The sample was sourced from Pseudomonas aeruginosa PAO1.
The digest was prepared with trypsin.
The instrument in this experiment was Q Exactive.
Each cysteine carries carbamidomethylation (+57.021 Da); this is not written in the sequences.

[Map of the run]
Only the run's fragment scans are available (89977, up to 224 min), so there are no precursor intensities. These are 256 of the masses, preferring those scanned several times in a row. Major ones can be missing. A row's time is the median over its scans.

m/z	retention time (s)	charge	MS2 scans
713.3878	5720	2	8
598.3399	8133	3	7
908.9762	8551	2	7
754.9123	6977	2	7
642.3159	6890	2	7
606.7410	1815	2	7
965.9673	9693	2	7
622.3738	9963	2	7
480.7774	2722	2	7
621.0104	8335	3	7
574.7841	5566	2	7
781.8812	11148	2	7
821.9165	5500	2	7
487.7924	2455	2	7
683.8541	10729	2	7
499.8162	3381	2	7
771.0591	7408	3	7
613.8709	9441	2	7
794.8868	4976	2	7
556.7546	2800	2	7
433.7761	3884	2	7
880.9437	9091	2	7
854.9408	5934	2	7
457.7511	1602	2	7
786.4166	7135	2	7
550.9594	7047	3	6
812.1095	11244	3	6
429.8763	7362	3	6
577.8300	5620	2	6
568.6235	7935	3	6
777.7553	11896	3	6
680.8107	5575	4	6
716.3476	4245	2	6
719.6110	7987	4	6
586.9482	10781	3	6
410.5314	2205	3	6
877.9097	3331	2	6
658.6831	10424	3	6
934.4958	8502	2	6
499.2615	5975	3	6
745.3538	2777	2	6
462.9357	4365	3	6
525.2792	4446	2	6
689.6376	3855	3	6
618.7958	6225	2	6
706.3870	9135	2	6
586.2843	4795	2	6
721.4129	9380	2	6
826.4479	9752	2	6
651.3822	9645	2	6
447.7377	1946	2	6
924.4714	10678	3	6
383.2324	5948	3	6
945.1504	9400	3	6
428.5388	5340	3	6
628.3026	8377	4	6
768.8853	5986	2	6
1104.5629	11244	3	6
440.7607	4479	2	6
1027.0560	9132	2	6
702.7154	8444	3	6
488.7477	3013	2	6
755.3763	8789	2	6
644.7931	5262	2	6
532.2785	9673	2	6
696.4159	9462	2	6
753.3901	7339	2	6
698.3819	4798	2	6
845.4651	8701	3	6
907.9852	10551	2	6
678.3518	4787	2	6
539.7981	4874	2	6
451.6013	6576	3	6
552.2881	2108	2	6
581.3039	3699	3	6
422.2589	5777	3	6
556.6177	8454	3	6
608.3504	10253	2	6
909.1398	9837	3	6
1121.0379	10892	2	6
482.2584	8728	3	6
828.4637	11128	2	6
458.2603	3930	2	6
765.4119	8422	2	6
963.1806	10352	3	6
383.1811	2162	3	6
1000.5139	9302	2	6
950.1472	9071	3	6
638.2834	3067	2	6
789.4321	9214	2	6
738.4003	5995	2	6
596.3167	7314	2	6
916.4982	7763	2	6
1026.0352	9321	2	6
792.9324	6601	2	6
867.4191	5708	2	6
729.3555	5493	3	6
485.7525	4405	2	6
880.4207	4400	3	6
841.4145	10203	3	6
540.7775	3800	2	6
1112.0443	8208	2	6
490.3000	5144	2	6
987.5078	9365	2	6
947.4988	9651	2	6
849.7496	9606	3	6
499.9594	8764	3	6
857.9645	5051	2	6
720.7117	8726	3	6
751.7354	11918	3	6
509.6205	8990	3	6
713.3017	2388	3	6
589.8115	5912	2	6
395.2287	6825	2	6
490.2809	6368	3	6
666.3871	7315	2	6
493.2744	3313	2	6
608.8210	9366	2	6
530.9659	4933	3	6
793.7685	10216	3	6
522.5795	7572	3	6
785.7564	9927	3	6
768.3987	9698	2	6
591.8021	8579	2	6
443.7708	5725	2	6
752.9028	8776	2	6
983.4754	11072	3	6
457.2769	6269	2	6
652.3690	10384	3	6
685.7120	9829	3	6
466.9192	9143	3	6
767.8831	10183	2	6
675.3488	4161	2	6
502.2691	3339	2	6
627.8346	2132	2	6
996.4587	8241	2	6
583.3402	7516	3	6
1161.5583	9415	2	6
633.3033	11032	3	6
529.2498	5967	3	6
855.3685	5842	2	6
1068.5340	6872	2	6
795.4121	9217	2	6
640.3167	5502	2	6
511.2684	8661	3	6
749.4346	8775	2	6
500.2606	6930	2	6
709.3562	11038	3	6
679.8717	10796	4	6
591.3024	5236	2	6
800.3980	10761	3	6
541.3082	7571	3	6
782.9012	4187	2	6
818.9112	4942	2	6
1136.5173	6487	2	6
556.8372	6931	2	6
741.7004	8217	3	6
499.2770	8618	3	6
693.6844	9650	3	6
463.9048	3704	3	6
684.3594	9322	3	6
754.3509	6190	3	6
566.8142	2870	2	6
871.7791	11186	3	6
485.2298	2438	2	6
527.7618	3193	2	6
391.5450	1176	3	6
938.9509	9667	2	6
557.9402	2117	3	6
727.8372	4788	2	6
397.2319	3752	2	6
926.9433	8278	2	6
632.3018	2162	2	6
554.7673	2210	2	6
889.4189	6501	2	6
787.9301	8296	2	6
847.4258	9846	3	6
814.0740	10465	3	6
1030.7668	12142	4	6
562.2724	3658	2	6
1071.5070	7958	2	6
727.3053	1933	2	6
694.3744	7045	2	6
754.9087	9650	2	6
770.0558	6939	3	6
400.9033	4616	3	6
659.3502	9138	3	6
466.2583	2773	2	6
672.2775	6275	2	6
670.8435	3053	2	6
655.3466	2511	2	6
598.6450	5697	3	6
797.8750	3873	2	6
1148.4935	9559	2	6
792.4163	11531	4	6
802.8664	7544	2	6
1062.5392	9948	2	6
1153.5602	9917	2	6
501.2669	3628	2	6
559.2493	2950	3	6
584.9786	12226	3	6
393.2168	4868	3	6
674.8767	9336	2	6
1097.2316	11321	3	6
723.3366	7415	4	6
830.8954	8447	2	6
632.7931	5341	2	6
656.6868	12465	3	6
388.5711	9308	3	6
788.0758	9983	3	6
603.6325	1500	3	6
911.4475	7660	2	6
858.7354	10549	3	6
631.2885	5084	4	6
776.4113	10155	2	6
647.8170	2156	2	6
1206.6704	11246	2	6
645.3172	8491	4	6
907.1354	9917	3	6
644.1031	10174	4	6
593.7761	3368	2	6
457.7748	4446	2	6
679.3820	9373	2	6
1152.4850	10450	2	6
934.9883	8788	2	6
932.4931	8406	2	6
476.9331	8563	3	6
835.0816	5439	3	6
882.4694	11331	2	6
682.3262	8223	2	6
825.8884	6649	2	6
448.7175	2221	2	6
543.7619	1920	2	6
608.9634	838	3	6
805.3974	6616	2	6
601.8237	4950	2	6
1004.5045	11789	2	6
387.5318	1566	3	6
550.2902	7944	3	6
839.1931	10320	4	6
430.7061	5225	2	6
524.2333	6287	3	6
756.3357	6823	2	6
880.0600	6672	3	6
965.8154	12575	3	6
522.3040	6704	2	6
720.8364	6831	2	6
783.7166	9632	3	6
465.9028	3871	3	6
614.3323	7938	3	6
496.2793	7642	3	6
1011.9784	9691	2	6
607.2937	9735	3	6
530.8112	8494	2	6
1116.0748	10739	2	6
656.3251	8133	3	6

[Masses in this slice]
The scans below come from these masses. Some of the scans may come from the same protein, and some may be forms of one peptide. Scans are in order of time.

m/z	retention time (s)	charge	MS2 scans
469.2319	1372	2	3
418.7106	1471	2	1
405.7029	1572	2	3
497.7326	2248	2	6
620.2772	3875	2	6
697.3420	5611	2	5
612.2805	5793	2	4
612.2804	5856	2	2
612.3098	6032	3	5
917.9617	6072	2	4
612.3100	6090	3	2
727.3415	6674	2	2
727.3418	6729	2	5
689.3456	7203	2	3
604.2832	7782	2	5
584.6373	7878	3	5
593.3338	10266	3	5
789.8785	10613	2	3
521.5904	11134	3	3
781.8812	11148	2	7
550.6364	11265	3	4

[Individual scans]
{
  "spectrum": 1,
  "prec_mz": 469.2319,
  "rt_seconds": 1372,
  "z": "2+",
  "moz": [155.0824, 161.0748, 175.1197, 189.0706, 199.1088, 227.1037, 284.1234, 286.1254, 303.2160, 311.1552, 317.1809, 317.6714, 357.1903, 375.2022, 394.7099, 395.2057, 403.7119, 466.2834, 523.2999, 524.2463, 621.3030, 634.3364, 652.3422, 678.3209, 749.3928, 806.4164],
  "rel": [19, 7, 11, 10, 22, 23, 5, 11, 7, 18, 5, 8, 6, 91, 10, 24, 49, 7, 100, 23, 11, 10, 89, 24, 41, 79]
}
Ranked matches:
- MGPEGYRK (0.99)
Fragment ions:
- y2 +RK, 303.2160
- y3 +Y, 466.2834
- y4 +G, 523.2999
- y5 +E, 652.3422
- y6 +P, 749.3928
- y6²⁺, 375.2022
- y7 +G, 806.4164
- y7²⁺, 403.7119
- b2 +MG, 189.0706
- b3 +P, 286.1254
- y5-H2O, 634.3364
- y5-H2O²⁺, 317.6714
- y7-H2O²⁺, 394.7099
- y7-NH3²⁺, 395.2057
- a2, 161.0748
- internal GP, 155.0824
- internal PE-CO, 199.1088
- internal PE, 227.1037
- internal GPE, 284.1234

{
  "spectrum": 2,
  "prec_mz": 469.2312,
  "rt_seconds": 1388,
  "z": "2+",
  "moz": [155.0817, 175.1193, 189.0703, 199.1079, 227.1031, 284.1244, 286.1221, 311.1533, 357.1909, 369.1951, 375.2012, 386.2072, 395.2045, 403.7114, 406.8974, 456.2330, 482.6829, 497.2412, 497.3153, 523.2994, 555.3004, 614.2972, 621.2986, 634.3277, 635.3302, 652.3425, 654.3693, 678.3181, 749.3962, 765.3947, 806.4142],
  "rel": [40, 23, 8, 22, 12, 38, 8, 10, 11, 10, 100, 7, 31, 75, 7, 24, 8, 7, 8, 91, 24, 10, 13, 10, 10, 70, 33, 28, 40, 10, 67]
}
The same precursor as scan 1 and at about the same time. The peaks in common include scan 1's b2, b3, y4, y5, y6, y6²⁺, y7 and y7²⁺.
Ranked matches:
- MGPEGYRK (0.99)
Fragment ions:
- y4, 523.2994
- y5 +E, 652.3425
- y6 +P, 749.3962
- y6²⁺, 375.2012
- y7 +G, 806.4142
- y7²⁺, 403.7114
- b2 +MG, 189.0703
- b3 +P, 286.1221
- y5-H2O, 634.3277
- internal GP, 155.0817
- internal PE-CO, 199.1079
- internal PE, 227.1031
- internal GPE, 284.1244

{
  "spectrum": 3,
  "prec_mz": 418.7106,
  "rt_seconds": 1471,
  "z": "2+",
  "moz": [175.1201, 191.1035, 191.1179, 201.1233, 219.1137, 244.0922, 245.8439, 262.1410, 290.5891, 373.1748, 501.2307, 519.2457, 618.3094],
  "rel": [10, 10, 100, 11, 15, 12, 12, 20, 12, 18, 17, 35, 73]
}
Ranked matches:
- AFVEQDK (0.99)
Fragment ions:
- y2 +DK, 262.1410
- y4 +EQ, 519.2457
- y5 +V, 618.3094
- b2 +AF, 219.1137
- y3-NH3, 373.1748
- y4-H2O, 501.2307
- a2, 191.1179
- internal QD, 244.0922

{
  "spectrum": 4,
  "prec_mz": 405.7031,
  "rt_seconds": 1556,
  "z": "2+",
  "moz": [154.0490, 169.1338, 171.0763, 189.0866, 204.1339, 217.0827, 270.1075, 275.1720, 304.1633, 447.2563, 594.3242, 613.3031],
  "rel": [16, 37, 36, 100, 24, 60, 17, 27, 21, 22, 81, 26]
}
Ranked matches:
- SEFTAAGK (0.99)
Fragment ions:
- y2 +GK, 204.1339
- y3 +A, 275.1720
- y5 +TA, 447.2563
- y6 +F, 594.3242
- b2 +SE, 217.0827
- a2, 189.0866

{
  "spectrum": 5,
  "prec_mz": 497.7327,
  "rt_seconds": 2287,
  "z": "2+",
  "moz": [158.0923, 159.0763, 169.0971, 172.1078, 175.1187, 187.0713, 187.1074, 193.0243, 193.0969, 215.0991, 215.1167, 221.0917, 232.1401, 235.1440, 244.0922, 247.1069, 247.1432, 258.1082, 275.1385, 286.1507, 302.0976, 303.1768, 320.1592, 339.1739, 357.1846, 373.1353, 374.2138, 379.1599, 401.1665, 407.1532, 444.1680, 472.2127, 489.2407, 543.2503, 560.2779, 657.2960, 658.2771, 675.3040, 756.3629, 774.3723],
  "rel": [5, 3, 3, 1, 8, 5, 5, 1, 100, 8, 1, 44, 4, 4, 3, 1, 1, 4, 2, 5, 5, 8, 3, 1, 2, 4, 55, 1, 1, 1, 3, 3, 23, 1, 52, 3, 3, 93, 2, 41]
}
Ranked matches:
- GYVDADAAGR (0.99)
Fragment ions:
- y1 +R, 175.1187
- y2 +G, 232.1401
- y3 +A, 303.1768
- y4 +A, 374.2138
- y5 +D, 489.2407
- y6 +A, 560.2779
- y7 +D, 675.3040
- y8 +V, 774.3723
- b2 +GY, 221.0917
- b3 +V, 320.1592
- y1-NH3, 158.0923
- y3-NH3, 286.1507
- y4-NH3, 357.1846
- y5-NH3, 472.2127
- y6-NH3, 543.2503
- y7-H2O, 657.2960
- y7-NH3, 658.2771
- y8-H2O, 756.3629
- a2, 193.0969
- internal DA-CO, 159.0763
- internal DA, 187.0713
- internal ADA, 258.1082
- internal DAD, 302.0976
- internal DADA, 373.1353
- internal VDAD, 401.1665

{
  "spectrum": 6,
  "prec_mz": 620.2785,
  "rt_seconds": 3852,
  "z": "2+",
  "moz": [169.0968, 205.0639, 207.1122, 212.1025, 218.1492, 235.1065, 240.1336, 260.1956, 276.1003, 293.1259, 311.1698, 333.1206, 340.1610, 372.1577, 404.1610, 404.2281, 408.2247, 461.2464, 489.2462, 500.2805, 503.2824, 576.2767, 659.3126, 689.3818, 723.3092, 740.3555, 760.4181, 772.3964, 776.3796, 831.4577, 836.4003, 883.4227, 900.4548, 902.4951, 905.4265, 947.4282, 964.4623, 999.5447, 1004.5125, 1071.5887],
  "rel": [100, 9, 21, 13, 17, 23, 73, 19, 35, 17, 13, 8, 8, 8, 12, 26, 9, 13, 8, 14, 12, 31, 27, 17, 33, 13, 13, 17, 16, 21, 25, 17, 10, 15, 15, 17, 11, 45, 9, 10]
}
Ranked matches:
- AGM[+15.9949]QIM[+15.9949]GDWAK (0.99)
Fragment ions:
- y2 +AK, 218.1492
- y3 +W, 404.2281
- y5 +GD, 576.2767
- y6 +M[+15.9949], 723.3092
- y7 +I, 836.4003
- y8 +Q, 964.4623
- b3 +AGM[+15.9949], 276.1003
- b4 +Q, 404.1610
- y6-CH4SO, 659.3126
- y7-CH4SO, 772.3964
- y8-CH4SO, 900.4548
- y8-NH3, 947.4282
- b3-CH4SO, 212.1025
- b4-CH4SO, 340.1610
- internal GM[+15.9949]Q, 333.1206

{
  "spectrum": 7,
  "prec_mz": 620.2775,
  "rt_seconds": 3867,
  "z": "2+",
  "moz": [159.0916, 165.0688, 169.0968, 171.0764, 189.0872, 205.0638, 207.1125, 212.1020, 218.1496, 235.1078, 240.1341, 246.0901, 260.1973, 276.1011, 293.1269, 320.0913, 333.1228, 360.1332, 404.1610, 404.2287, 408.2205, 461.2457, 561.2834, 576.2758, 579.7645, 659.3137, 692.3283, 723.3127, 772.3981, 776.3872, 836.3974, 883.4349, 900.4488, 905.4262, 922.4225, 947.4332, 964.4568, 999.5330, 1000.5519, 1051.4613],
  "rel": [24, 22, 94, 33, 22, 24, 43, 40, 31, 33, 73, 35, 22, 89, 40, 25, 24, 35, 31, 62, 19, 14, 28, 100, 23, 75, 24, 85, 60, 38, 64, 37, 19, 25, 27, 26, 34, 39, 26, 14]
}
The same precursor as scan 6 and at about the same time. The peaks in common include scan 6's b3, b4, y2, y3, y5, y6, y7 and y8.
Ranked matches:
- AGM[+15.9949]QIM[+15.9949]GDWAK (0.99)
Fragment ions:
- y2 +AK, 218.1496
- y3 +W, 404.2287
- y5 +GD, 576.2758
- y6 +M[+15.9949], 723.3127
- y7 +I, 836.3974
- y8 +Q, 964.4568
- b3 +AGM[+15.9949], 276.1011
- b4 +Q, 404.1610
- y6-CH4SO, 659.3137
- y7-CH4SO, 772.3981
- y8-NH3, 947.4332
- b3-CH4SO, 212.1020
- internal M[+15.9949]GD, 320.0913
- internal GM[+15.9949]Q, 333.1228
- W immonium, 159.0916

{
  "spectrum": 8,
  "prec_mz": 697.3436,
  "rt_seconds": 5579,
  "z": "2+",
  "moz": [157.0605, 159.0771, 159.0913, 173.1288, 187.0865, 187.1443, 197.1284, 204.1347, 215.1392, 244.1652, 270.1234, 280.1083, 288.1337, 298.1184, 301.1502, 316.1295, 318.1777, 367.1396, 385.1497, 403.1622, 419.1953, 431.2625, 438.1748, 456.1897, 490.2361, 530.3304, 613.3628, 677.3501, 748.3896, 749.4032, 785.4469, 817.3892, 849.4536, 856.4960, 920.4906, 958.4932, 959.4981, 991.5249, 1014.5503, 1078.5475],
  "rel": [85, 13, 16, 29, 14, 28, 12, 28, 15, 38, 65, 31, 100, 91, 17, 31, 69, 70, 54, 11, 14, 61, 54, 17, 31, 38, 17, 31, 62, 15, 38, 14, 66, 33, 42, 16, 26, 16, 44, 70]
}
Ranked matches:
- EWSAATAM[+15.9949]VINGK (0.99)
Fragment ions:
- y2 +GK, 204.1347
- y3 +N, 318.1777
- y4 +I, 431.2625
- y5 +V, 530.3304
- y8 +TAM[+15.9949], 849.4536
- y9 +A, 920.4906
- y10 +A, 991.5249
- b2 +EW, 316.1295
- b3 +S, 403.1622
- y3-NH3, 301.1502
- y9-CH4SO, 856.4960
- b2-H2O, 298.1184
- b3-H2O, 385.1497
- b4-H2O, 456.1897
- a2, 288.1337
- internal SA, 159.0771
- internal TAM[+15.9949]V, 419.1953
- W immonium, 159.0913

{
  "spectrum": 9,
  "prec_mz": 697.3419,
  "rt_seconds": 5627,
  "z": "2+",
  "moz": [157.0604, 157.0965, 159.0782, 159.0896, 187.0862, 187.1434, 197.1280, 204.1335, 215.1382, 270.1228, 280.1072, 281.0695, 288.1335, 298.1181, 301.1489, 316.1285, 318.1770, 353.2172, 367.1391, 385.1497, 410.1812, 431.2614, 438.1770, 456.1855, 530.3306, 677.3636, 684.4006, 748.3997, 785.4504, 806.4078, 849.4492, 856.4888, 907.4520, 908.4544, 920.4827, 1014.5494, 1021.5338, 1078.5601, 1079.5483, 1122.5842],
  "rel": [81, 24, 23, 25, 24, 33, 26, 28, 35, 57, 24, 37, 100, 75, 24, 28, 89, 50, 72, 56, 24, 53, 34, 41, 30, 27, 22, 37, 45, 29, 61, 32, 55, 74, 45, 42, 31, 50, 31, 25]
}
Same precursor as scan 8. The peaks in common include that scan's b2, y2, y3, y4, y5, y8 and y9.
Ranked matches:
- EWSAATAM[+15.9949]VINGK (0.99)
Fragment ions:
- y2 +GK, 204.1335
- y3 +N, 318.1770
- y4 +I, 431.2614
- y5 +V, 530.3306
- y6 +M[+15.9949], 677.3636
- y7 +A, 748.3997
- y8 +T, 849.4492
- y9 +A, 920.4827
- y11 +SA, 1078.5601
- b2 +EW, 316.1285
- y3-NH3, 301.1489
- y7-CH4SO, 684.4006
- y8-CH4SO, 785.4504
- y9-CH4SO, 856.4888
- y11-CH4SO, 1014.5494
- b2-H2O, 298.1181
- b3-H2O, 385.1497
- b4-H2O, 456.1855
- a2, 288.1335
- W immonium, 159.0896

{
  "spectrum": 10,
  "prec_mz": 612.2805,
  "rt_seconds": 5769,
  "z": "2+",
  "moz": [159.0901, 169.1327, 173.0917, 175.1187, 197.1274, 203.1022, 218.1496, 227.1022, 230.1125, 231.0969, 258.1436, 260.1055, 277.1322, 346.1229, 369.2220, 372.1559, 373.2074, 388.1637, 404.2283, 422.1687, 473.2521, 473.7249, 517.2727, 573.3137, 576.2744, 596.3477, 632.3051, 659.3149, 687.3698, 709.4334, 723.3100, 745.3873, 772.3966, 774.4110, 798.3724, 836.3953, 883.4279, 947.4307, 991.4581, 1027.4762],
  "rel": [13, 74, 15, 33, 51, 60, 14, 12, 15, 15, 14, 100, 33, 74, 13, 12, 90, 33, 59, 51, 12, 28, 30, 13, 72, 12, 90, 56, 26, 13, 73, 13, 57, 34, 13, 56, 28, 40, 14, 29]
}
Relative to scan 7, the neutral mass is about 15.99 Da lighter. Shared peaks include that scan's y2, y3, y5, y6 and y7. Moved by the same mass: scan 7's b3 to 260.1055, b4 to 388.1637.
Ranked matches:
- AGMQIM[+15.9949]GDWAK (0.99)
Fragment ions:
- y2 +AK, 218.1496
- y3 +W, 404.2283
- y5 +GD, 576.2744
- y6 +M[+15.9949], 723.3100
- y7 +I, 836.3953
- b3 +AGM, 260.1055
- b4 +Q, 388.1637
- y6-CH4SO, 659.3149
- y7-CH4SO, 772.3966
- y8-NH3, 947.4307
- y8-H2O²⁺, 473.7249
- W immonium, 159.0901
Further peaks fit a co-eluting peptide: TEDMLPICDK [z=2] - b2 231.0969, b3 346.1229, y3 422.1687, y5 632.3051, y6 745.3873, y8 991.4581

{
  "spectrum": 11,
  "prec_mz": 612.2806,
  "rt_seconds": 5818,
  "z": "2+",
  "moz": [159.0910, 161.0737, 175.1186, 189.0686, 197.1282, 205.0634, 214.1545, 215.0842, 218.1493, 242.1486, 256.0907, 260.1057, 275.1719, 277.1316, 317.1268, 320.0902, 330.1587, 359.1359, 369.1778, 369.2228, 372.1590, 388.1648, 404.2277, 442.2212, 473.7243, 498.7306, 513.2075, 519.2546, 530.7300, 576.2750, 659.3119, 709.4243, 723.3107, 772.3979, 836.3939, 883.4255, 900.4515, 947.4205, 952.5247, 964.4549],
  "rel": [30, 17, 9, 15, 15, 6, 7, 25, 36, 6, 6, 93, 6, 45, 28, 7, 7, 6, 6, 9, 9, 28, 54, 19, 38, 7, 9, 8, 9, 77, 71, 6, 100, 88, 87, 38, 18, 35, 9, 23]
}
Same precursor as scan 10. Shared peaks include scan 10's b3, b4, y2, y3, y5, y6 and y7.
Ranked matches:
- AGMQIM[+15.9949]GDWAK (0.99)
Fragment ions:
- y2 +AK, 218.1493
- y3 +W, 404.2277
- y4 +D, 519.2546
- y5 +G, 576.2750
- y6 +M[+15.9949], 723.3107
- y7 +I, 836.3939
- y8 +Q, 964.4549
- b3 +AGM, 260.1057
- b4 +Q, 388.1648
- y6-CH4SO, 659.3119
- y7-CH4SO, 772.3979
- y8-CH4SO, 900.4515
- y8-NH3, 947.4205
- y8-H2O²⁺, 473.7243
- internal GM-CO, 161.0737
- internal GM, 189.0686
- internal M[+15.9949]G, 205.0634
- internal QI-CO, 214.1545
- internal QI, 242.1486
- internal GMQ, 317.1268
- internal M[+15.9949]GD, 320.0902
- internal GDW, 359.1359
- W immonium, 159.0910

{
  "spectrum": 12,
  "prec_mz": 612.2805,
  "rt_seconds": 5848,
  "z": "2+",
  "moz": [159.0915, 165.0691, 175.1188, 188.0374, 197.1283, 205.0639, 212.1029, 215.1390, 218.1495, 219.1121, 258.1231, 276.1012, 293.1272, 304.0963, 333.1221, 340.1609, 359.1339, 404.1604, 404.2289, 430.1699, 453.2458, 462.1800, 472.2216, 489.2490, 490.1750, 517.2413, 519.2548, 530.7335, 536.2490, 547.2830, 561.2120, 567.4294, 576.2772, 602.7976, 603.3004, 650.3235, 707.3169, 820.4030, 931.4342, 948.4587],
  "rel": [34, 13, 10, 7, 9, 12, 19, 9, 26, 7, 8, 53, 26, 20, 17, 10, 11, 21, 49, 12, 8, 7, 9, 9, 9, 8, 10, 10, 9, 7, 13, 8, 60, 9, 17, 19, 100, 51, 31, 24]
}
Same precursor as scan 10. A modification may sit on another residue here, which would move the fragments between the two sites. The peaks in common include that scan's y2, y3 and y5.
Ranked matches:
- AGM[+15.9949]QIMGDWAK (0.99)
Fragment ions:
- y2 +AK, 218.1495
- y3 +W, 404.2289
- y4 +D, 519.2548
- y5 +G, 576.2772
- y6 +M, 707.3169
- y7 +I, 820.4030
- y8 +Q, 948.4587
- b3 +AGM[+15.9949], 276.1012
- b4 +Q, 404.1604
- b5 +I, 517.2413
- y8-NH3, 931.4342
- b3-CH4SO, 212.1029
- b4-CH4SO, 340.1609
- b5-CH4SO, 453.2458
- a5, 489.2490
- internal GM[+15.9949], 205.0639
- internal WA, 258.1231
- internal MGD, 304.0963
- internal GM[+15.9949]Q, 333.1221
- internal GDW, 359.1339
- internal GDWA, 430.1699
- internal MGDW, 490.1750
- W immonium, 159.0915

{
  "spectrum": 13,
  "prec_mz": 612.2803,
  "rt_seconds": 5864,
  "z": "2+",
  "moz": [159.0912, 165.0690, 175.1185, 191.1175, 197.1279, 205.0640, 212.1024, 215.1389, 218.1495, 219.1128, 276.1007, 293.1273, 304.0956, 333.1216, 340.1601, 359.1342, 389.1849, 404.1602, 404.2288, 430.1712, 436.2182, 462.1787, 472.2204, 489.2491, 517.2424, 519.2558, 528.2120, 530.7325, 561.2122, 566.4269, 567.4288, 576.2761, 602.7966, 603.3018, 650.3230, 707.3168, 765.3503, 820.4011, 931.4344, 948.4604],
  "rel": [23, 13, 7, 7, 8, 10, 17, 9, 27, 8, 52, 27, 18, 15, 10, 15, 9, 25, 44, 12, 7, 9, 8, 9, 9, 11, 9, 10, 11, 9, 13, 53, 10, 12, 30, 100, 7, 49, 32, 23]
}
The same precursor as scan 10, but 2 min later. A modification may sit on another residue here, which would move the fragments between the two sites. Shared peaks include scan 10's y2, y3 and y5.
Ranked matches:
- AGM[+15.9949]QIMGDWAK (0.99)
Fragment ions:
- y2 +AK, 218.1495
- y3 +W, 404.2288
- y4 +D, 519.2558
- y5 +G, 576.2761
- y6 +M, 707.3168
- y7 +I, 820.4011
- y8 +Q, 948.4604
- b3 +AGM[+15.9949], 276.1007
- b4 +Q, 404.1602
- b5 +I, 517.2424
- y8-NH3, 931.4344
- b3-CH4SO, 212.1024
- b4-CH4SO, 340.1601
- a5, 489.2491
- internal GM[+15.9949], 205.0640
- internal MGD, 304.0956
- internal GM[+15.9949]Q, 333.1216
- internal GDW, 359.1342
- internal M[+15.9949]QI, 389.1849
- internal GDWA, 430.1712
- W immonium, 159.0912

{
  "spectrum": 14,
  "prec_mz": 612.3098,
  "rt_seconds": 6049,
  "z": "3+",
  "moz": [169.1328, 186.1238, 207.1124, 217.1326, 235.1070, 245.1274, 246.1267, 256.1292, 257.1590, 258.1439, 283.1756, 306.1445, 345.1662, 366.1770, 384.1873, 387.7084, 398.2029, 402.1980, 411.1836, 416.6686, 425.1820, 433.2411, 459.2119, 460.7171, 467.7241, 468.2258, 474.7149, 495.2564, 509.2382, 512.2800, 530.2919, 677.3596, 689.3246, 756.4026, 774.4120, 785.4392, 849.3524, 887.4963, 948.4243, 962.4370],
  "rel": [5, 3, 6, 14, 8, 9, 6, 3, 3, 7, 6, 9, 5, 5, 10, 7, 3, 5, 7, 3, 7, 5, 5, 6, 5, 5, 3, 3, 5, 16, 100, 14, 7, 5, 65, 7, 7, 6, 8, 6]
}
Ranked matches:
- VPGKDYQCLPFPGTQK (0.90)
Fragment ions:
- y4, 433.2411
- y5 +P, 530.2919
- y6 +F, 677.3596
- y7 +P, 774.4120
- y7²⁺, 387.7084
- y8 +L, 887.4963
- b8, 948.4243
- b8²⁺, 474.7149
- y2-H2O, 257.1590
- y2-NH3, 258.1439
- y5-H2O, 512.2800
- y7-H2O, 756.4026
- a2, 169.1328
- internal GK, 186.1238
- internal PF-CO, 217.1326
- internal PF, 245.1274
- internal PGT, 256.1292
- internal PGK, 283.1756
- internal PGTQ, 384.1873
- internal PGKD, 398.2029
- internal PGKDYQ, 689.3246

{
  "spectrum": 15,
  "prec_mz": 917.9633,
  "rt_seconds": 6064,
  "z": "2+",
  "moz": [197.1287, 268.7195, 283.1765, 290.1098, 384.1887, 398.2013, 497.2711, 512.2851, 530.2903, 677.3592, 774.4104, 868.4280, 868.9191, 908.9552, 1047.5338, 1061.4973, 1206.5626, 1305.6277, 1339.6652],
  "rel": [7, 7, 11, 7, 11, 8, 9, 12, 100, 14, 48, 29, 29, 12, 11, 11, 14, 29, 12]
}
Same neutral mass as scan 14, at another charge and at about the same time. The peaks in common include that scan's y5, y6 and y7.
Ranked matches:
- VPGKDYQCLPFPGTQK (0.90)
Fragment ions:
- y5, 530.2903
- y6 +F, 677.3592
- y7 +P, 774.4104
- y9 +CL, 1047.5338
- y15²⁺, 868.4280
- b2 +VP, 197.1287
- b5 +GKD, 497.2711
- b9, 1061.4973
- b11 +PF, 1305.6277
- y5-H2O, 512.2851
- precursor-H2O²⁺, 908.9552
- internal PGK, 283.1765
- internal PGTQ, 384.1887
- internal PGKD, 398.2013

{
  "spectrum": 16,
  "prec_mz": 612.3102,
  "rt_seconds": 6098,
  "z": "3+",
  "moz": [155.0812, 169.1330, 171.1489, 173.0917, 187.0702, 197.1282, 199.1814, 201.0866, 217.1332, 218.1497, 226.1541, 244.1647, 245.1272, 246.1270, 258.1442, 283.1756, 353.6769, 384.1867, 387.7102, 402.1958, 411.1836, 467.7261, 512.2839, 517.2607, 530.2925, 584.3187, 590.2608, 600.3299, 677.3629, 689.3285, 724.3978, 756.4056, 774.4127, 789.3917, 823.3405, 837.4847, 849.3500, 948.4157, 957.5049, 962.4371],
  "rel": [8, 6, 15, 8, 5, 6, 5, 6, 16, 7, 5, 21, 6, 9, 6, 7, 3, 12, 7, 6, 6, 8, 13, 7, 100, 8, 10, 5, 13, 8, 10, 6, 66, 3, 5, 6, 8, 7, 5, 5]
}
Same precursor as scan 14. The peaks in common include scan 14's b8, y5, y6, y7 and y7²⁺.
Ranked matches:
- VPGKDYQCLPFPGTQK (0.90)
Fragment ions:
- y5, 530.2925
- y6 +F, 677.3629
- y7 +P, 774.4127
- y7²⁺, 387.7102
- b2 +VP, 197.1282
- b8, 948.4157
- y2-NH3, 258.1442
- y5-H2O, 512.2839
- y7-H2O, 756.4056
- a2, 169.1330
- a3, 226.1541
- internal PG, 155.0812
- internal PF-CO, 217.1332
- internal PF, 245.1272
- internal PGK, 283.1756
- internal PGTQ, 384.1867
- internal PGKDYQ, 689.3285

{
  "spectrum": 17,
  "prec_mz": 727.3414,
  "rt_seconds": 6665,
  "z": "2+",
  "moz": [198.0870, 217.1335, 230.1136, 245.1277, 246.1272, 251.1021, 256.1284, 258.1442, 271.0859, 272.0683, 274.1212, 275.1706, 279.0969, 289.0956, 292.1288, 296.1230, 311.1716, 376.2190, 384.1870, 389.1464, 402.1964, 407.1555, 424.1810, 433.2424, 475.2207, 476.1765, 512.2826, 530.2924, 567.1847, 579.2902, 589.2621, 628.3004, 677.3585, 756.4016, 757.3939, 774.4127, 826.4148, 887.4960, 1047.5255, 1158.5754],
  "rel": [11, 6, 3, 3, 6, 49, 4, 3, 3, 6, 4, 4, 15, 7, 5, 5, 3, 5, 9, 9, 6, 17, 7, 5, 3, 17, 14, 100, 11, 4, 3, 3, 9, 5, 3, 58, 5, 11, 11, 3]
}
Relative to scan 14, this peptide measures about 381.24 Da lighter. Shared peaks include that scan's y4, y5, y6, y7 and y8. Moved by the same mass: scan 14's b8 to 567.1847 (b4 here).
Ranked matches:
- DYQCLPFPGTQK (0.99)
Fragment ions:
- y2 +QK, 275.1706
- y3 +T, 376.2190
- y4 +G, 433.2424
- y5 +P, 530.2924
- y6 +F, 677.3585
- y7 +P, 774.4127
- y8 +L, 887.4960
- y9 +C, 1047.5255
- b2 +DY, 279.0969
- b3 +Q, 407.1555
- b4 +C, 567.1847
- y2-NH3, 258.1442
- y5-H2O, 512.2826
- y7-H2O, 756.4016
- y10-H2O²⁺, 579.2902
- b3-H2O, 389.1464
- a2, 251.1021
- internal PF-CO, 217.1335
- internal TQ, 230.1136
- internal PF, 245.1277
- internal CL-CO, 246.1272
- internal PGT, 256.1284
- internal CL, 274.1212
- internal QC, 289.0956
- internal YQ, 292.1288
- internal PGTQ, 384.1870

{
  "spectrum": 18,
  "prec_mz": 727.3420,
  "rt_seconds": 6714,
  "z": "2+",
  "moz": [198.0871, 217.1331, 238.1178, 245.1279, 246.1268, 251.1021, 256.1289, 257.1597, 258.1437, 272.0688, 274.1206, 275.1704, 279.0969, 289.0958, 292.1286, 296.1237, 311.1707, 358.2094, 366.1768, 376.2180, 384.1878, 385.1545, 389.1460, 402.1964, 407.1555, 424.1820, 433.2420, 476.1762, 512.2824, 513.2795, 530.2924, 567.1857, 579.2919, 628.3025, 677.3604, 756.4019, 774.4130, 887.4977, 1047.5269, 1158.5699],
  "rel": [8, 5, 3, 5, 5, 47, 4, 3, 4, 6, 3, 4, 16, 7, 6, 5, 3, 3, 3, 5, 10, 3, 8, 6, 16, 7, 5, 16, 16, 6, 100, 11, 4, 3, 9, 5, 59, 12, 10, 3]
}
Same precursor as scan 17. Shared peaks include that scan's y2, y3, y4, y5, y6, y7, y8 and y9.
Ranked matches:
- DYQCLPFPGTQK (0.99)
Fragment ions:
- y2 +QK, 275.1704
- y3 +T, 376.2180
- y4 +G, 433.2420
- y5 +P, 530.2924
- y6 +F, 677.3604
- y7 +P, 774.4130
- y8 +L, 887.4977
- y9 +C, 1047.5269
- b2 +DY, 279.0969
- b3 +Q, 407.1555
- b4 +C, 567.1857
- y2-H2O, 257.1597
- y2-NH3, 258.1437
- y3-H2O, 358.2094
- y5-H2O, 512.2824
- y7-H2O, 756.4019
- y10-H2O²⁺, 579.2919
- b3-H2O, 389.1460
- a2, 251.1021
- internal PF-CO, 217.1331
- internal PGT-H2O, 238.1178
- internal PF, 245.1279
- internal CL-CO, 246.1268
- internal PGT, 256.1289
- internal CL, 274.1206
- internal QC, 289.0958
- internal YQ, 292.1286
- internal PGTQ, 384.1878

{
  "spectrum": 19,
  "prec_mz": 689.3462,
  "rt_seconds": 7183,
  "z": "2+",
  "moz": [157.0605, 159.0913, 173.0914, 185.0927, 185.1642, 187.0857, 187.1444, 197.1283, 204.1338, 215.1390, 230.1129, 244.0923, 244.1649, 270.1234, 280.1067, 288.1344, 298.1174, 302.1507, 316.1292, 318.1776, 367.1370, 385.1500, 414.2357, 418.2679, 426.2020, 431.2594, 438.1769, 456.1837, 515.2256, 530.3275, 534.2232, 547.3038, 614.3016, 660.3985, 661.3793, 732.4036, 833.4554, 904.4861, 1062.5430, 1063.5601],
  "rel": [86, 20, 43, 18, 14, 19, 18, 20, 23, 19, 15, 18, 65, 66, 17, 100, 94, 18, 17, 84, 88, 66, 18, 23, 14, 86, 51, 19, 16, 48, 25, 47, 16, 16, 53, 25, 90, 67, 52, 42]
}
Relative to scan 9, the neutral mass is about 15.99 Da lighter. The peaks in common include that scan's b2, y2, y3, y4 and y5. Moved by the same mass: scan 9's y6 to 661.3793, y7 to 732.4036, y8 to 833.4554, y9 to 904.4861.
Ranked matches:
- EWSAATAMVINGK (0.99)
Fragment ions:
- y2 +GK, 204.1338
- y3 +N, 318.1776
- y4 +I, 431.2594
- y5 +V, 530.3275
- y6 +M, 661.3793
- y7 +A, 732.4036
- y8 +T, 833.4554
- y9 +A, 904.4861
- y11 +SA, 1062.5430
- b2 +EW, 316.1292
- y4-NH3, 414.2357
- b2-H2O, 298.1174
- b3-H2O, 385.1500
- b4-H2O, 456.1837
- a2, 288.1344
- internal AT, 173.0914
- internal SAA, 230.1129
- internal AMV, 302.1507
- W immonium, 159.0913

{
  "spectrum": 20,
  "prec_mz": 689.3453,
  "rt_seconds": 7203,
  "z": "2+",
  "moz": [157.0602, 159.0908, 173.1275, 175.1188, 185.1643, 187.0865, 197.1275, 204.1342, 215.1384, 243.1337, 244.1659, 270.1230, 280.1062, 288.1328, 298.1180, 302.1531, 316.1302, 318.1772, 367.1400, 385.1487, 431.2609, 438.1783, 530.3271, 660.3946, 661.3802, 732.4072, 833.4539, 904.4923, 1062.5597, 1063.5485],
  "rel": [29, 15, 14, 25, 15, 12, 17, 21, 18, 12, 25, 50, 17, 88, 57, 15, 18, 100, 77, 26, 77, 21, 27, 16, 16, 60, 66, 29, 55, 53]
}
The same precursor as scan 19 and at about the same time. Shared peaks include scan 19's y2, y3, y4, y5, y7, y8, y9 and y11.
Ranked matches:
- EWSAATAMVINGK (0.99)
Fragment ions:
- y2 +GK, 204.1342
- y3 +N, 318.1772
- y4 +I, 431.2609
- y5 +V, 530.3271
- y7 +AM, 732.4072
- y8 +T, 833.4539
- y9 +A, 904.4923
- y11 +SA, 1062.5597
- b2 +EW, 316.1302
- b2-H2O, 298.1180
- b3-H2O, 385.1487
- a2, 288.1328
- internal AMV, 302.1531
- W immonium, 159.0908

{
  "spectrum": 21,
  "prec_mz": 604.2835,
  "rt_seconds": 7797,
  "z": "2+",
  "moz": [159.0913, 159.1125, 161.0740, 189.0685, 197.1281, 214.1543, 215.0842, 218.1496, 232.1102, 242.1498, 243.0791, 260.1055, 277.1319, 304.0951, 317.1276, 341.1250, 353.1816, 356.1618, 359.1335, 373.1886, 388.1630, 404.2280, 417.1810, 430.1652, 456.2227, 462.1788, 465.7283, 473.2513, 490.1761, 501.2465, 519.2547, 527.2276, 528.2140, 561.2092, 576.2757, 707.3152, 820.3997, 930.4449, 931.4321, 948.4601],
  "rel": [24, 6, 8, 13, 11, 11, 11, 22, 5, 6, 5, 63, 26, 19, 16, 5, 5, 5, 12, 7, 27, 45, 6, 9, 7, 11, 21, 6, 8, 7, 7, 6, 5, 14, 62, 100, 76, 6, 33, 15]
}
Against scan 13, the neutral mass is about 15.99 Da lighter. The peaks in common include that scan's y2, y3, y4, y5, y6, y7 and y8. Moved by the same mass: that scan's b3 to 260.1055, b4 to 388.1630, b5 to 501.2465.
Ranked matches:
- AGMQIMGDWAK (0.99)
Fragment ions:
- y2 +AK, 218.1496
- y3 +W, 404.2280
- y4 +D, 519.2547
- y5 +G, 576.2757
- y6 +M, 707.3152
- y7 +I, 820.3997
- y8 +Q, 948.4601
- b3 +AGM, 260.1055
- b4 +Q, 388.1630
- b5 +I, 501.2465
- y8-H2O, 930.4449
- y8-NH3, 931.4321
- y8-H2O²⁺, 465.7283
- a3, 232.1102
- a5, 473.2513
- internal GM-CO, 161.0740
- internal GM, 189.0685
- internal QI-CO, 214.1543
- internal QI, 242.1498
- internal MGD, 304.0951
- internal GMQ, 317.1276
- internal GDW, 359.1335
- internal MQI, 373.1886
- internal IMGD, 417.1810
- internal MGDW, 490.1761
- W immonium, 159.0913

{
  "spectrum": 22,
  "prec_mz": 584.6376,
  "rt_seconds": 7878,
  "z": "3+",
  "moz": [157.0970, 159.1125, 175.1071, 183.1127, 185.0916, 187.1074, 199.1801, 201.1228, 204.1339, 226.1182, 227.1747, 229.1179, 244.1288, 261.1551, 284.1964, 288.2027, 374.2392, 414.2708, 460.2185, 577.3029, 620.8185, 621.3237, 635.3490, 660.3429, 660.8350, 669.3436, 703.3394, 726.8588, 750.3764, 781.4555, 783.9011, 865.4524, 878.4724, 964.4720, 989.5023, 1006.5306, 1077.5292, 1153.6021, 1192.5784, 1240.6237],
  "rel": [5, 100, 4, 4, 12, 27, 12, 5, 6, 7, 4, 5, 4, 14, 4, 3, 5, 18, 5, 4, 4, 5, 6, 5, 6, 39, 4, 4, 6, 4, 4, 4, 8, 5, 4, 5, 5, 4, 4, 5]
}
Ranked matches:
- SVLDPSFQKDFNLNK (0.99)
Fragment ions:
- y2 +NK, 261.1551
- y3 +L, 374.2392
- y5 +FN, 635.3490
- y6 +D, 750.3764
- y7 +K, 878.4724
- y8 +Q, 1006.5306
- y9 +F, 1153.6021
- y9²⁺, 577.3029
- y10 +S, 1240.6237
- y10²⁺, 620.8185
- y11²⁺ +P, 669.3436
- y12²⁺ +D, 726.8588
- b2 +SV, 187.1074
- y2-NH3, 244.1288
- y8-NH3, 989.5023
- y11-H2O²⁺, 660.3429
- y11-NH3²⁺, 660.8350
- a2, 159.1125
- internal PS-CO, 157.0970
- internal PS, 185.0916
- internal LD-CO, 201.1228
- internal LD, 229.1179
- internal PSFQ, 460.2185
- internal PSFQKD, 703.3394
- y10²⁺+i, 621.3237

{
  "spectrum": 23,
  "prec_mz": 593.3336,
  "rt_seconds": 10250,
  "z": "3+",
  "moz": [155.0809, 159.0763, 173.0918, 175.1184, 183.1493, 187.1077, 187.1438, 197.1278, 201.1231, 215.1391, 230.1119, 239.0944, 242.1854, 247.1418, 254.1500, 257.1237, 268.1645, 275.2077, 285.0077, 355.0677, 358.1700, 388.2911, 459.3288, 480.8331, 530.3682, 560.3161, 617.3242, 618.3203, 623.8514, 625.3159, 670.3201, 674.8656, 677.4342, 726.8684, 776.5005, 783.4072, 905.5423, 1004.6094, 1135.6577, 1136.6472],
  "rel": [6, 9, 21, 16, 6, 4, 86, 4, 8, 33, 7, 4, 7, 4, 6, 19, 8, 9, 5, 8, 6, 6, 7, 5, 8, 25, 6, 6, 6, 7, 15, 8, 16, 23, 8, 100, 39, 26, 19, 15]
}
Ranked matches:
- ATLTGAQMVEVFAALKK (0.99)
Fragment ions:
- y2 +KK, 275.2077
- y3 +L, 388.2911
- y4 +A, 459.3288
- y5 +A, 530.3682
- y6 +F, 677.4342
- y7 +V, 776.5005
- y8 +E, 905.5423
- y9 +V, 1004.6094
- y10 +M, 1135.6577
- b2 +AT, 173.0918
- y11-NH3²⁺, 623.8514
- b2-H2O, 155.0809
- b3-H2O, 268.1645
- internal TGA, 230.1119
- internal GAQ, 257.1237
- internal TGAQ, 358.1700

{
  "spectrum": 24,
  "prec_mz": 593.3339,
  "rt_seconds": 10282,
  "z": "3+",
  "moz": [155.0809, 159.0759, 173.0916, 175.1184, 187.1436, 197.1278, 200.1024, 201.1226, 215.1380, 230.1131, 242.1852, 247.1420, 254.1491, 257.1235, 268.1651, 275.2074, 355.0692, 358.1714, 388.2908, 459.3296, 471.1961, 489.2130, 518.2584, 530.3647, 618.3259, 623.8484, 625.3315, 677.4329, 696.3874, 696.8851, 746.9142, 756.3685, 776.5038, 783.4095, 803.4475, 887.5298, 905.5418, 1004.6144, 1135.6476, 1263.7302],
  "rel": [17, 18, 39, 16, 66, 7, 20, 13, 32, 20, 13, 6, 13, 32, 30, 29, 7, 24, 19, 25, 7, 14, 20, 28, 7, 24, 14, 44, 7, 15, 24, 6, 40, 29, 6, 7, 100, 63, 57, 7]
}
Same precursor as scan 23. Shared peaks include that scan's y3, y4, y5, y6, y7, y8, y9 and y10.
Ranked matches:
- ATLTGAQMVEVFAALKK (0.99)
Fragment ions:
- y2 +KK, 275.2074
- y3 +L, 388.2908
- y4 +A, 459.3296
- y5 +A, 530.3647
- y6 +F, 677.4329
- y7 +V, 776.5038
- y8 +E, 905.5418
- y9 +V, 1004.6144
- y10 +M, 1135.6476
- y13²⁺ +GAQ, 696.3874
- y14²⁺ +T, 746.9142
- y15²⁺ +L, 803.4475
- b2 +AT, 173.0916
- y8-H2O, 887.5298
- y11-NH3²⁺, 623.8484
- b2-H2O, 155.0809
- b3-H2O, 268.1651
- b7-H2O, 625.3315
- b8-H2O, 756.3685
- internal TG, 159.0759
- internal TL-CO, 187.1436
- internal TL-H2O, 197.1278
- internal AQ, 200.1024
- internal TL, 215.1380
- internal TGA, 230.1131
- internal LK, 242.1852
- internal VF, 247.1420
- internal GAQ, 257.1235
- internal TGAQ, 358.1714

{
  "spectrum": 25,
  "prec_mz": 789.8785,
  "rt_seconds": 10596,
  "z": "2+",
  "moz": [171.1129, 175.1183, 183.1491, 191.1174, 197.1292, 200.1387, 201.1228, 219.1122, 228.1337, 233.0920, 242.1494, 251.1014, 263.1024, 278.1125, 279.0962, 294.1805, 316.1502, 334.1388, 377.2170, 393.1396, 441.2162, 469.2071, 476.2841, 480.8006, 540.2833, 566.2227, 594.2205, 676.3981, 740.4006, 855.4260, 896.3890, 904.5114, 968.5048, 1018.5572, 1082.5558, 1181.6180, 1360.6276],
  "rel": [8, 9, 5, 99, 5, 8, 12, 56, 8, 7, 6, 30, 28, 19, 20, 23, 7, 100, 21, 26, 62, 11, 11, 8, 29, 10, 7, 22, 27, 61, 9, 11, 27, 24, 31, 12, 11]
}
Ranked matches:
- AFDYNIDSLVM[+15.9949]FK (0.99)
Fragment ions:
- y2 +FK, 294.1805
- y3 +M[+15.9949], 441.2162
- y4 +V, 540.2833
- y6 +SL, 740.4006
- y7 +D, 855.4260
- y8 +I, 968.5048
- y9 +N, 1082.5558
- b2 +AF, 219.1122
- b3 +D, 334.1388
- y3-CH4SO, 377.2170
- y4-CH4SO, 476.2841
- y6-CH4SO, 676.3981
- y8-CH4SO, 904.5114
- y9-CH4SO, 1018.5572
- y10-CH4SO, 1181.6180
- b5-NH3, 594.2205
- a2, 191.1174
- internal NI-CO, 200.1387
- internal SL, 201.1228
- internal NI, 228.1337
- internal DY-CO, 251.1014
- internal FD, 263.1024
- internal YN, 278.1125
- internal DY, 279.0962
- internal IDS, 316.1502
- internal DYN, 393.1396

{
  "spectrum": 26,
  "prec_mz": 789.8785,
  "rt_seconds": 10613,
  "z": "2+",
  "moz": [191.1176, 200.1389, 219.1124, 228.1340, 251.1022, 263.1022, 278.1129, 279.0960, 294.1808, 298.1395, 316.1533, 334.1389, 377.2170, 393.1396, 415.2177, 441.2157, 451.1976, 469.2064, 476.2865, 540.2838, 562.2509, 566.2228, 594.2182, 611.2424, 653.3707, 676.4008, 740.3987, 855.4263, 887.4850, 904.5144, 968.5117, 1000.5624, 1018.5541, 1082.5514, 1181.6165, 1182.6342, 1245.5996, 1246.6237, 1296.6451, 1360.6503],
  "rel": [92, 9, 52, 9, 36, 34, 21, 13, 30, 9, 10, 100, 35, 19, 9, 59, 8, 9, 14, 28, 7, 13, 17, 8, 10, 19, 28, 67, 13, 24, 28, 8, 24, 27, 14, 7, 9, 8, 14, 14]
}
Same precursor as scan 25 and at about the same time. Recurring here: scan 25's b3, y2, y3, y4, y6, y7, y8 and y9.
Ranked matches:
- AFDYNIDSLVM[+15.9949]FK (0.99)
Fragment ions:
- y2 +FK, 294.1808
- y3 +M[+15.9949], 441.2157
- y4 +V, 540.2838
- y5 +L, 653.3707
- y6 +S, 740.3987
- y7 +D, 855.4263
- y8 +I, 968.5117
- y9 +N, 1082.5514
- y11 +DY, 1360.6503
- b2 +AF, 219.1124
- b3 +D, 334.1389
- b5 +YN, 611.2424
- y3-CH4SO, 377.2170
- y4-CH4SO, 476.2865
- y6-CH4SO, 676.4008
- y8-CH4SO, 904.5144
- y9-CH4SO, 1018.5541
- y10-CH4SO, 1181.6165
- y11-CH4SO, 1296.6451
- b5-NH3, 594.2182
- a2, 191.1176
- internal NI-CO, 200.1389
- internal NI, 228.1340
- internal DY-CO, 251.1022
- internal FD, 263.1022
- internal YN, 278.1129
- internal DY, 279.0960
- internal DYN, 393.1396
- internal DSLV, 415.2177

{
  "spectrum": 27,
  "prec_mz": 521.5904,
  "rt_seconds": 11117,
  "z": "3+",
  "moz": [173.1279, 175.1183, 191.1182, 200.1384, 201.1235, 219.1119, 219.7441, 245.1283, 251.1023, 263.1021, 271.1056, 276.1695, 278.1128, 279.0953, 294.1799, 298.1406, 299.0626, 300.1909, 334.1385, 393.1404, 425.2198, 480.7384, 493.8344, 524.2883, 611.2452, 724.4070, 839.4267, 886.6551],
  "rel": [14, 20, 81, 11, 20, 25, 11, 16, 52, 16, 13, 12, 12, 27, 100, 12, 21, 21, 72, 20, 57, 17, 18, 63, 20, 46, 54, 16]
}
Relative to scan 25, this peptide measures about 15.99 Da lighter. Shared peaks include that scan's b2, b3 and y2. Moved by the same mass: scan 25's y3 to 425.2198, y4 to 524.2883, y6 to 724.4070, y7 to 839.4267.
Ranked matches:
- AFDYNIDSLVMFK (0.99)
Fragment ions:
- y2 +FK, 294.1799
- y3 +M, 425.2198
- y4 +V, 524.2883
- y6 +SL, 724.4070
- y7 +D, 839.4267
- b2 +AF, 219.1119
- b3 +D, 334.1385
- b5 +YN, 611.2452
- y2-H2O, 276.1695
- a2, 191.1182
- internal SL-CO, 173.1279
- internal SL, 201.1235
- internal DY-CO, 251.1023
- internal FD, 263.1021
- internal YN, 278.1128
- internal DY, 279.0953
- internal SLV, 300.1909
- internal DYN, 393.1404

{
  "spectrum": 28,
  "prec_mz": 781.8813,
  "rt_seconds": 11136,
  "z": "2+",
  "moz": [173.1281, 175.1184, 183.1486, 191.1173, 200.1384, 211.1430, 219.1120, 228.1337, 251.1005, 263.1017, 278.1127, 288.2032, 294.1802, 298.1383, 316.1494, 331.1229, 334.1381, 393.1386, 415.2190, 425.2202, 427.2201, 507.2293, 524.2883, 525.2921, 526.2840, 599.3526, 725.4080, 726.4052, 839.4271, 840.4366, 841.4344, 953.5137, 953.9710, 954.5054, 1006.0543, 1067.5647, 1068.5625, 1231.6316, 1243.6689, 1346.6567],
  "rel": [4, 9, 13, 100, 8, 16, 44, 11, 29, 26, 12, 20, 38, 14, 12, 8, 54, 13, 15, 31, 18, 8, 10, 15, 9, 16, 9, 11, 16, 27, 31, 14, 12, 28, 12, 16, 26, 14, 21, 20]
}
Same neutral mass as scan 27, in a different charge state and at about the same time. Shared peaks include that scan's b2, b3, y2, y3, y4 and y7.
Ranked matches:
- AFDYNIDSLVMFK (0.99)
Fragment ions:
- y2 +FK, 294.1802
- y3 +M, 425.2202
- y4 +V, 524.2883
- y7 +DSL, 839.4271
- b2 +AF, 219.1120
- b3 +D, 334.1381
- a2, 191.1173
- internal IDS-H2O, 298.1383
- internal IDS, 316.1494
- internal DYN, 393.1386
- internal DSLV, 415.2190

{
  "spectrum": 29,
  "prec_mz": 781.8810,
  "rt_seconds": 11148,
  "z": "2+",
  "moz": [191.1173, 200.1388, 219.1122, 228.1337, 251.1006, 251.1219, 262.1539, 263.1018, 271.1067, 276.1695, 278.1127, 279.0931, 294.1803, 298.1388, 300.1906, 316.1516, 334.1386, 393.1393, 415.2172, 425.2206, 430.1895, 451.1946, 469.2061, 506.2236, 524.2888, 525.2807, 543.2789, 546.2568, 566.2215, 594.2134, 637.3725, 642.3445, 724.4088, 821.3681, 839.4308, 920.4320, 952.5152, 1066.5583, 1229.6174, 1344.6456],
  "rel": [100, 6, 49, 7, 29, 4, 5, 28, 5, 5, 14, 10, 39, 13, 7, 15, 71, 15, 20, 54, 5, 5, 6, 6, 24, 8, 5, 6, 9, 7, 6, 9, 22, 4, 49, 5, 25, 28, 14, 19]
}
Same precursor as scan 28 and at about the same time. The peaks in common include scan 28's b2, b3, y2, y3, y4 and y7.
Ranked matches:
- AFDYNIDSLVMFK (0.99)
Fragment ions:
- y2 +FK, 294.1803
- y3 +M, 425.2206
- y4 +V, 524.2888
- y5 +L, 637.3725
- y6 +S, 724.4088
- y7 +D, 839.4308
- y8 +I, 952.5152
- y9 +N, 1066.5583
- y10 +Y, 1229.6174
- y11 +D, 1344.6456
- b2 +AF, 219.1122
- b3 +D, 334.1386
- y2-H2O, 276.1695
- b5-NH3, 594.2134
- a2, 191.1173
- internal NI-CO, 200.1388
- internal NI, 228.1337
- internal FD, 263.1018
- internal YN, 278.1127
- internal IDS-H2O, 298.1388
- internal SLV, 300.1906
- internal IDS, 316.1516
- internal DYN, 393.1393
- internal DSLV, 415.2172
- internal NIDS, 430.1895
- internal DYNI, 506.2236

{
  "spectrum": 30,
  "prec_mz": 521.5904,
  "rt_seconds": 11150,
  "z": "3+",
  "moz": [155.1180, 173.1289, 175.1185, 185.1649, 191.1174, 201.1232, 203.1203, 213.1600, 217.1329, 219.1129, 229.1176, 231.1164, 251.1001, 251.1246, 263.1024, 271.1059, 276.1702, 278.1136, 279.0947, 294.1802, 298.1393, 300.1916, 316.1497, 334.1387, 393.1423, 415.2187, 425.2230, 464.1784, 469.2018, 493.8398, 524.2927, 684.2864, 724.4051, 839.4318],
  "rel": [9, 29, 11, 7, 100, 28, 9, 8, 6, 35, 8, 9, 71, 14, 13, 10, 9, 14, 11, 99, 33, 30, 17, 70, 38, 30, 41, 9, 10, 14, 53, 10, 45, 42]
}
Same precursor as scan 27. Shared peaks include scan 27's b2, b3, y2, y3, y4, y6 and y7.
Ranked matches:
- AFDYNIDSLVMFK (0.99)
Fragment ions:
- y2 +FK, 294.1802
- y3 +M, 425.2230
- y4 +V, 524.2927
- y6 +SL, 724.4051
- y7 +D, 839.4318
- b2 +AF, 219.1129
- b3 +D, 334.1387
- y2-H2O, 276.1702
- a2, 191.1174
- internal SL-CO, 173.1289
- internal LV-CO, 185.1649
- internal SL, 201.1232
- internal VM-CO, 203.1203
- internal LV, 213.1600
- internal ID, 229.1176
- internal VM, 231.1164
- internal DY-CO, 251.1001
- internal FD, 263.1024
- internal YN, 278.1136
- internal DY, 279.0947
- internal IDS-H2O, 298.1393
- internal SLV, 300.1916
- internal IDS, 316.1497
- internal DYN, 393.1423
- internal DSLV, 415.2187

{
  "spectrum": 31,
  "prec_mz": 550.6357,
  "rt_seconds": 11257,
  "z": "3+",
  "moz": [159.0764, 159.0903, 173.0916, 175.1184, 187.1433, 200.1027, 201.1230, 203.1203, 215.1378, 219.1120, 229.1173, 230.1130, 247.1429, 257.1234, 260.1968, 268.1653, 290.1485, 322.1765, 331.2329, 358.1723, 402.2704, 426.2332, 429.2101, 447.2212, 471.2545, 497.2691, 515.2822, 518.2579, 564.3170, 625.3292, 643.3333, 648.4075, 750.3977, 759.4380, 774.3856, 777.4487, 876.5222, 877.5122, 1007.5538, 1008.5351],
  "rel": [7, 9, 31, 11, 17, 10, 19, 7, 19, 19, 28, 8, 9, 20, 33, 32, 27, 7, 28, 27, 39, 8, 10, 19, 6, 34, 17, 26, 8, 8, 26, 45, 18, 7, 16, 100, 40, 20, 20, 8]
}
Compared with scan 23, the neutral mass is about 128.09 Da lighter. Recurring here: that scan's b2. Moved by the same mass: that scan's y3 to 260.1968 (y2 here), y4 to 331.2329 (y3 here), y5 to 402.2704 (y4 here), y7 to 648.4075 (y6 here), y8 to 777.4487 (y7 here).
Ranked matches:
- ATLTGAQMVEVFAALK (0.99)
Fragment ions:
- y2 +LK, 260.1968
- y3 +A, 331.2329
- y4 +A, 402.2704
- y6 +VF, 648.4075
- y7 +E, 777.4487
- y8 +V, 876.5222
- y9 +M, 1007.5538
- b2 +AT, 173.0916
- b6, 515.2822
- b7 +Q, 643.3333
- b8 +M, 774.3856
- y7-H2O, 759.4380
- b3-H2O, 268.1653
- b5-H2O, 426.2332
- b6-H2O, 497.2691
- b7-H2O, 625.3292
- internal TG, 159.0764
- internal TL-CO, 187.1433
- internal AQ, 200.1027
- internal VE-CO, 201.1230
- internal TL, 215.1378
- internal FA, 219.1120
- internal VE, 229.1173
- internal TGA, 230.1130
- internal VF, 247.1429
- internal GAQ, 257.1234
- internal FAA, 290.1485
- internal TGAQ, 358.1723
- internal EVFA, 447.2212

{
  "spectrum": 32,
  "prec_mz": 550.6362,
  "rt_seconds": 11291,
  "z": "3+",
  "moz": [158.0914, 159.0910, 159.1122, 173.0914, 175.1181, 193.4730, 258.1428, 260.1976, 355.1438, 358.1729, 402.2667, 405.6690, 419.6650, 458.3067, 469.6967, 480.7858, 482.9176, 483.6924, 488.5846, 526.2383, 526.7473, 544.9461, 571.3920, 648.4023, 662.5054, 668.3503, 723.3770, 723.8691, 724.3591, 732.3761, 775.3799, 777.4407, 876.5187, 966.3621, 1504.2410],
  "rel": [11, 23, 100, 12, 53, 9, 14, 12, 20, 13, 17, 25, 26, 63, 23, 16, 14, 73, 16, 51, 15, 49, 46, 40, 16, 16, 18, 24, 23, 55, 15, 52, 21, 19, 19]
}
The same precursor as scan 31. Recurring here: scan 31's b2, y2, y4, y6, y7 and y8.
Ranked matches:
- ATLTGAQMVEVFAALK (0.90)
Fragment ions:
- y2 +LK, 260.1976
- y4 +AA, 402.2667
- y6 +VF, 648.4023
- y7 +E, 777.4407
- y8 +V, 876.5187
- b2 +AT, 173.0914
- precursor-NH3³⁺, 544.9461

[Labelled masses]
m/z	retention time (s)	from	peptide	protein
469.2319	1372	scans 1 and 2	MGPEGYRK	Probable sugar-binding periplasmic protein (Q9HZ48)
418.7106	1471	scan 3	AFVEQDK	Probable sugar-binding periplasmic protein (Q9HZ48)
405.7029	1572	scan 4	SEFTAAGK	Probable sugar-binding periplasmic protein (Q9HZ48)
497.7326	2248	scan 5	GYVDADAAGR	Probable sugar-binding periplasmic protein (Q9HZ48)
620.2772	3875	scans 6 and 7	AGM[+15.9949]QIM[+15.9949]GDWAK	Probable sugar-binding periplasmic protein (Q9HZ48)
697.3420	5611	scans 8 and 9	EWSAATAM[+15.9949]VINGK	Probable sugar-binding periplasmic protein (Q9HZ48)
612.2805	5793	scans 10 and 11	AGMQIM[+15.9949]GDWAK	Probable sugar-binding periplasmic protein (Q9HZ48)
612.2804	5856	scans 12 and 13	AGM[+15.9949]QIMGDWAK	Probable sugar-binding periplasmic protein (Q9HZ48)
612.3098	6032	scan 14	VPGKDYQCLPFPGTQK	Probable sugar-binding periplasmic protein (Q9HZ48)
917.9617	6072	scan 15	VPGKDYQCLPFPGTQK	Probable sugar-binding periplasmic protein (Q9HZ48)
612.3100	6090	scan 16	VPGKDYQCLPFPGTQK	Probable sugar-binding periplasmic protein (Q9HZ48)
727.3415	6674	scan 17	DYQCLPFPGTQK	Probable sugar-binding periplasmic protein (Q9HZ48)
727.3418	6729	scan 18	DYQCLPFPGTQK	Probable sugar-binding periplasmic protein (Q9HZ48)
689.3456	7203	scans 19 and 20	EWSAATAMVINGK	Probable sugar-binding periplasmic protein (Q9HZ48)
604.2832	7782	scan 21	AGMQIMGDWAK	Probable sugar-binding periplasmic protein (Q9HZ48)
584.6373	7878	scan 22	SVLDPSFQKDFNLNK	Probable sugar-binding periplasmic protein (Q9HZ48)
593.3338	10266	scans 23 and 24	ATLTGAQMVEVFAALKK	Probable sugar-binding periplasmic protein (Q9HZ48)
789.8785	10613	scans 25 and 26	AFDYNIDSLVM[+15.9949]FK	Probable sugar-binding periplasmic protein (Q9HZ48)
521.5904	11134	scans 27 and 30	AFDYNIDSLVMFK	Probable sugar-binding periplasmic protein (Q9HZ48)
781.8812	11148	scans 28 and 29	AFDYNIDSLVMFK	Probable sugar-binding periplasmic protein (Q9HZ48)
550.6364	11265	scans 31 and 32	ATLTGAQMVEVFAALK	Probable sugar-binding periplasmic protein (Q9HZ48)

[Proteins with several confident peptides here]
- Scans 1, 2, 3, 4, 5, 6, 7, 8, 9, 10, 11, 12, 13, 14, 15, 16, 17, 18, 19, 20, 21, 22, 23, 24, 25, 26, 27, 28, 29, 30, 31 and 32: 12 peptides of Probable sugar-binding periplasmic protein (PA3190, Q9HZ48). These scans cover residues 203-234, 237-307 and 323-337 of its 420 residues.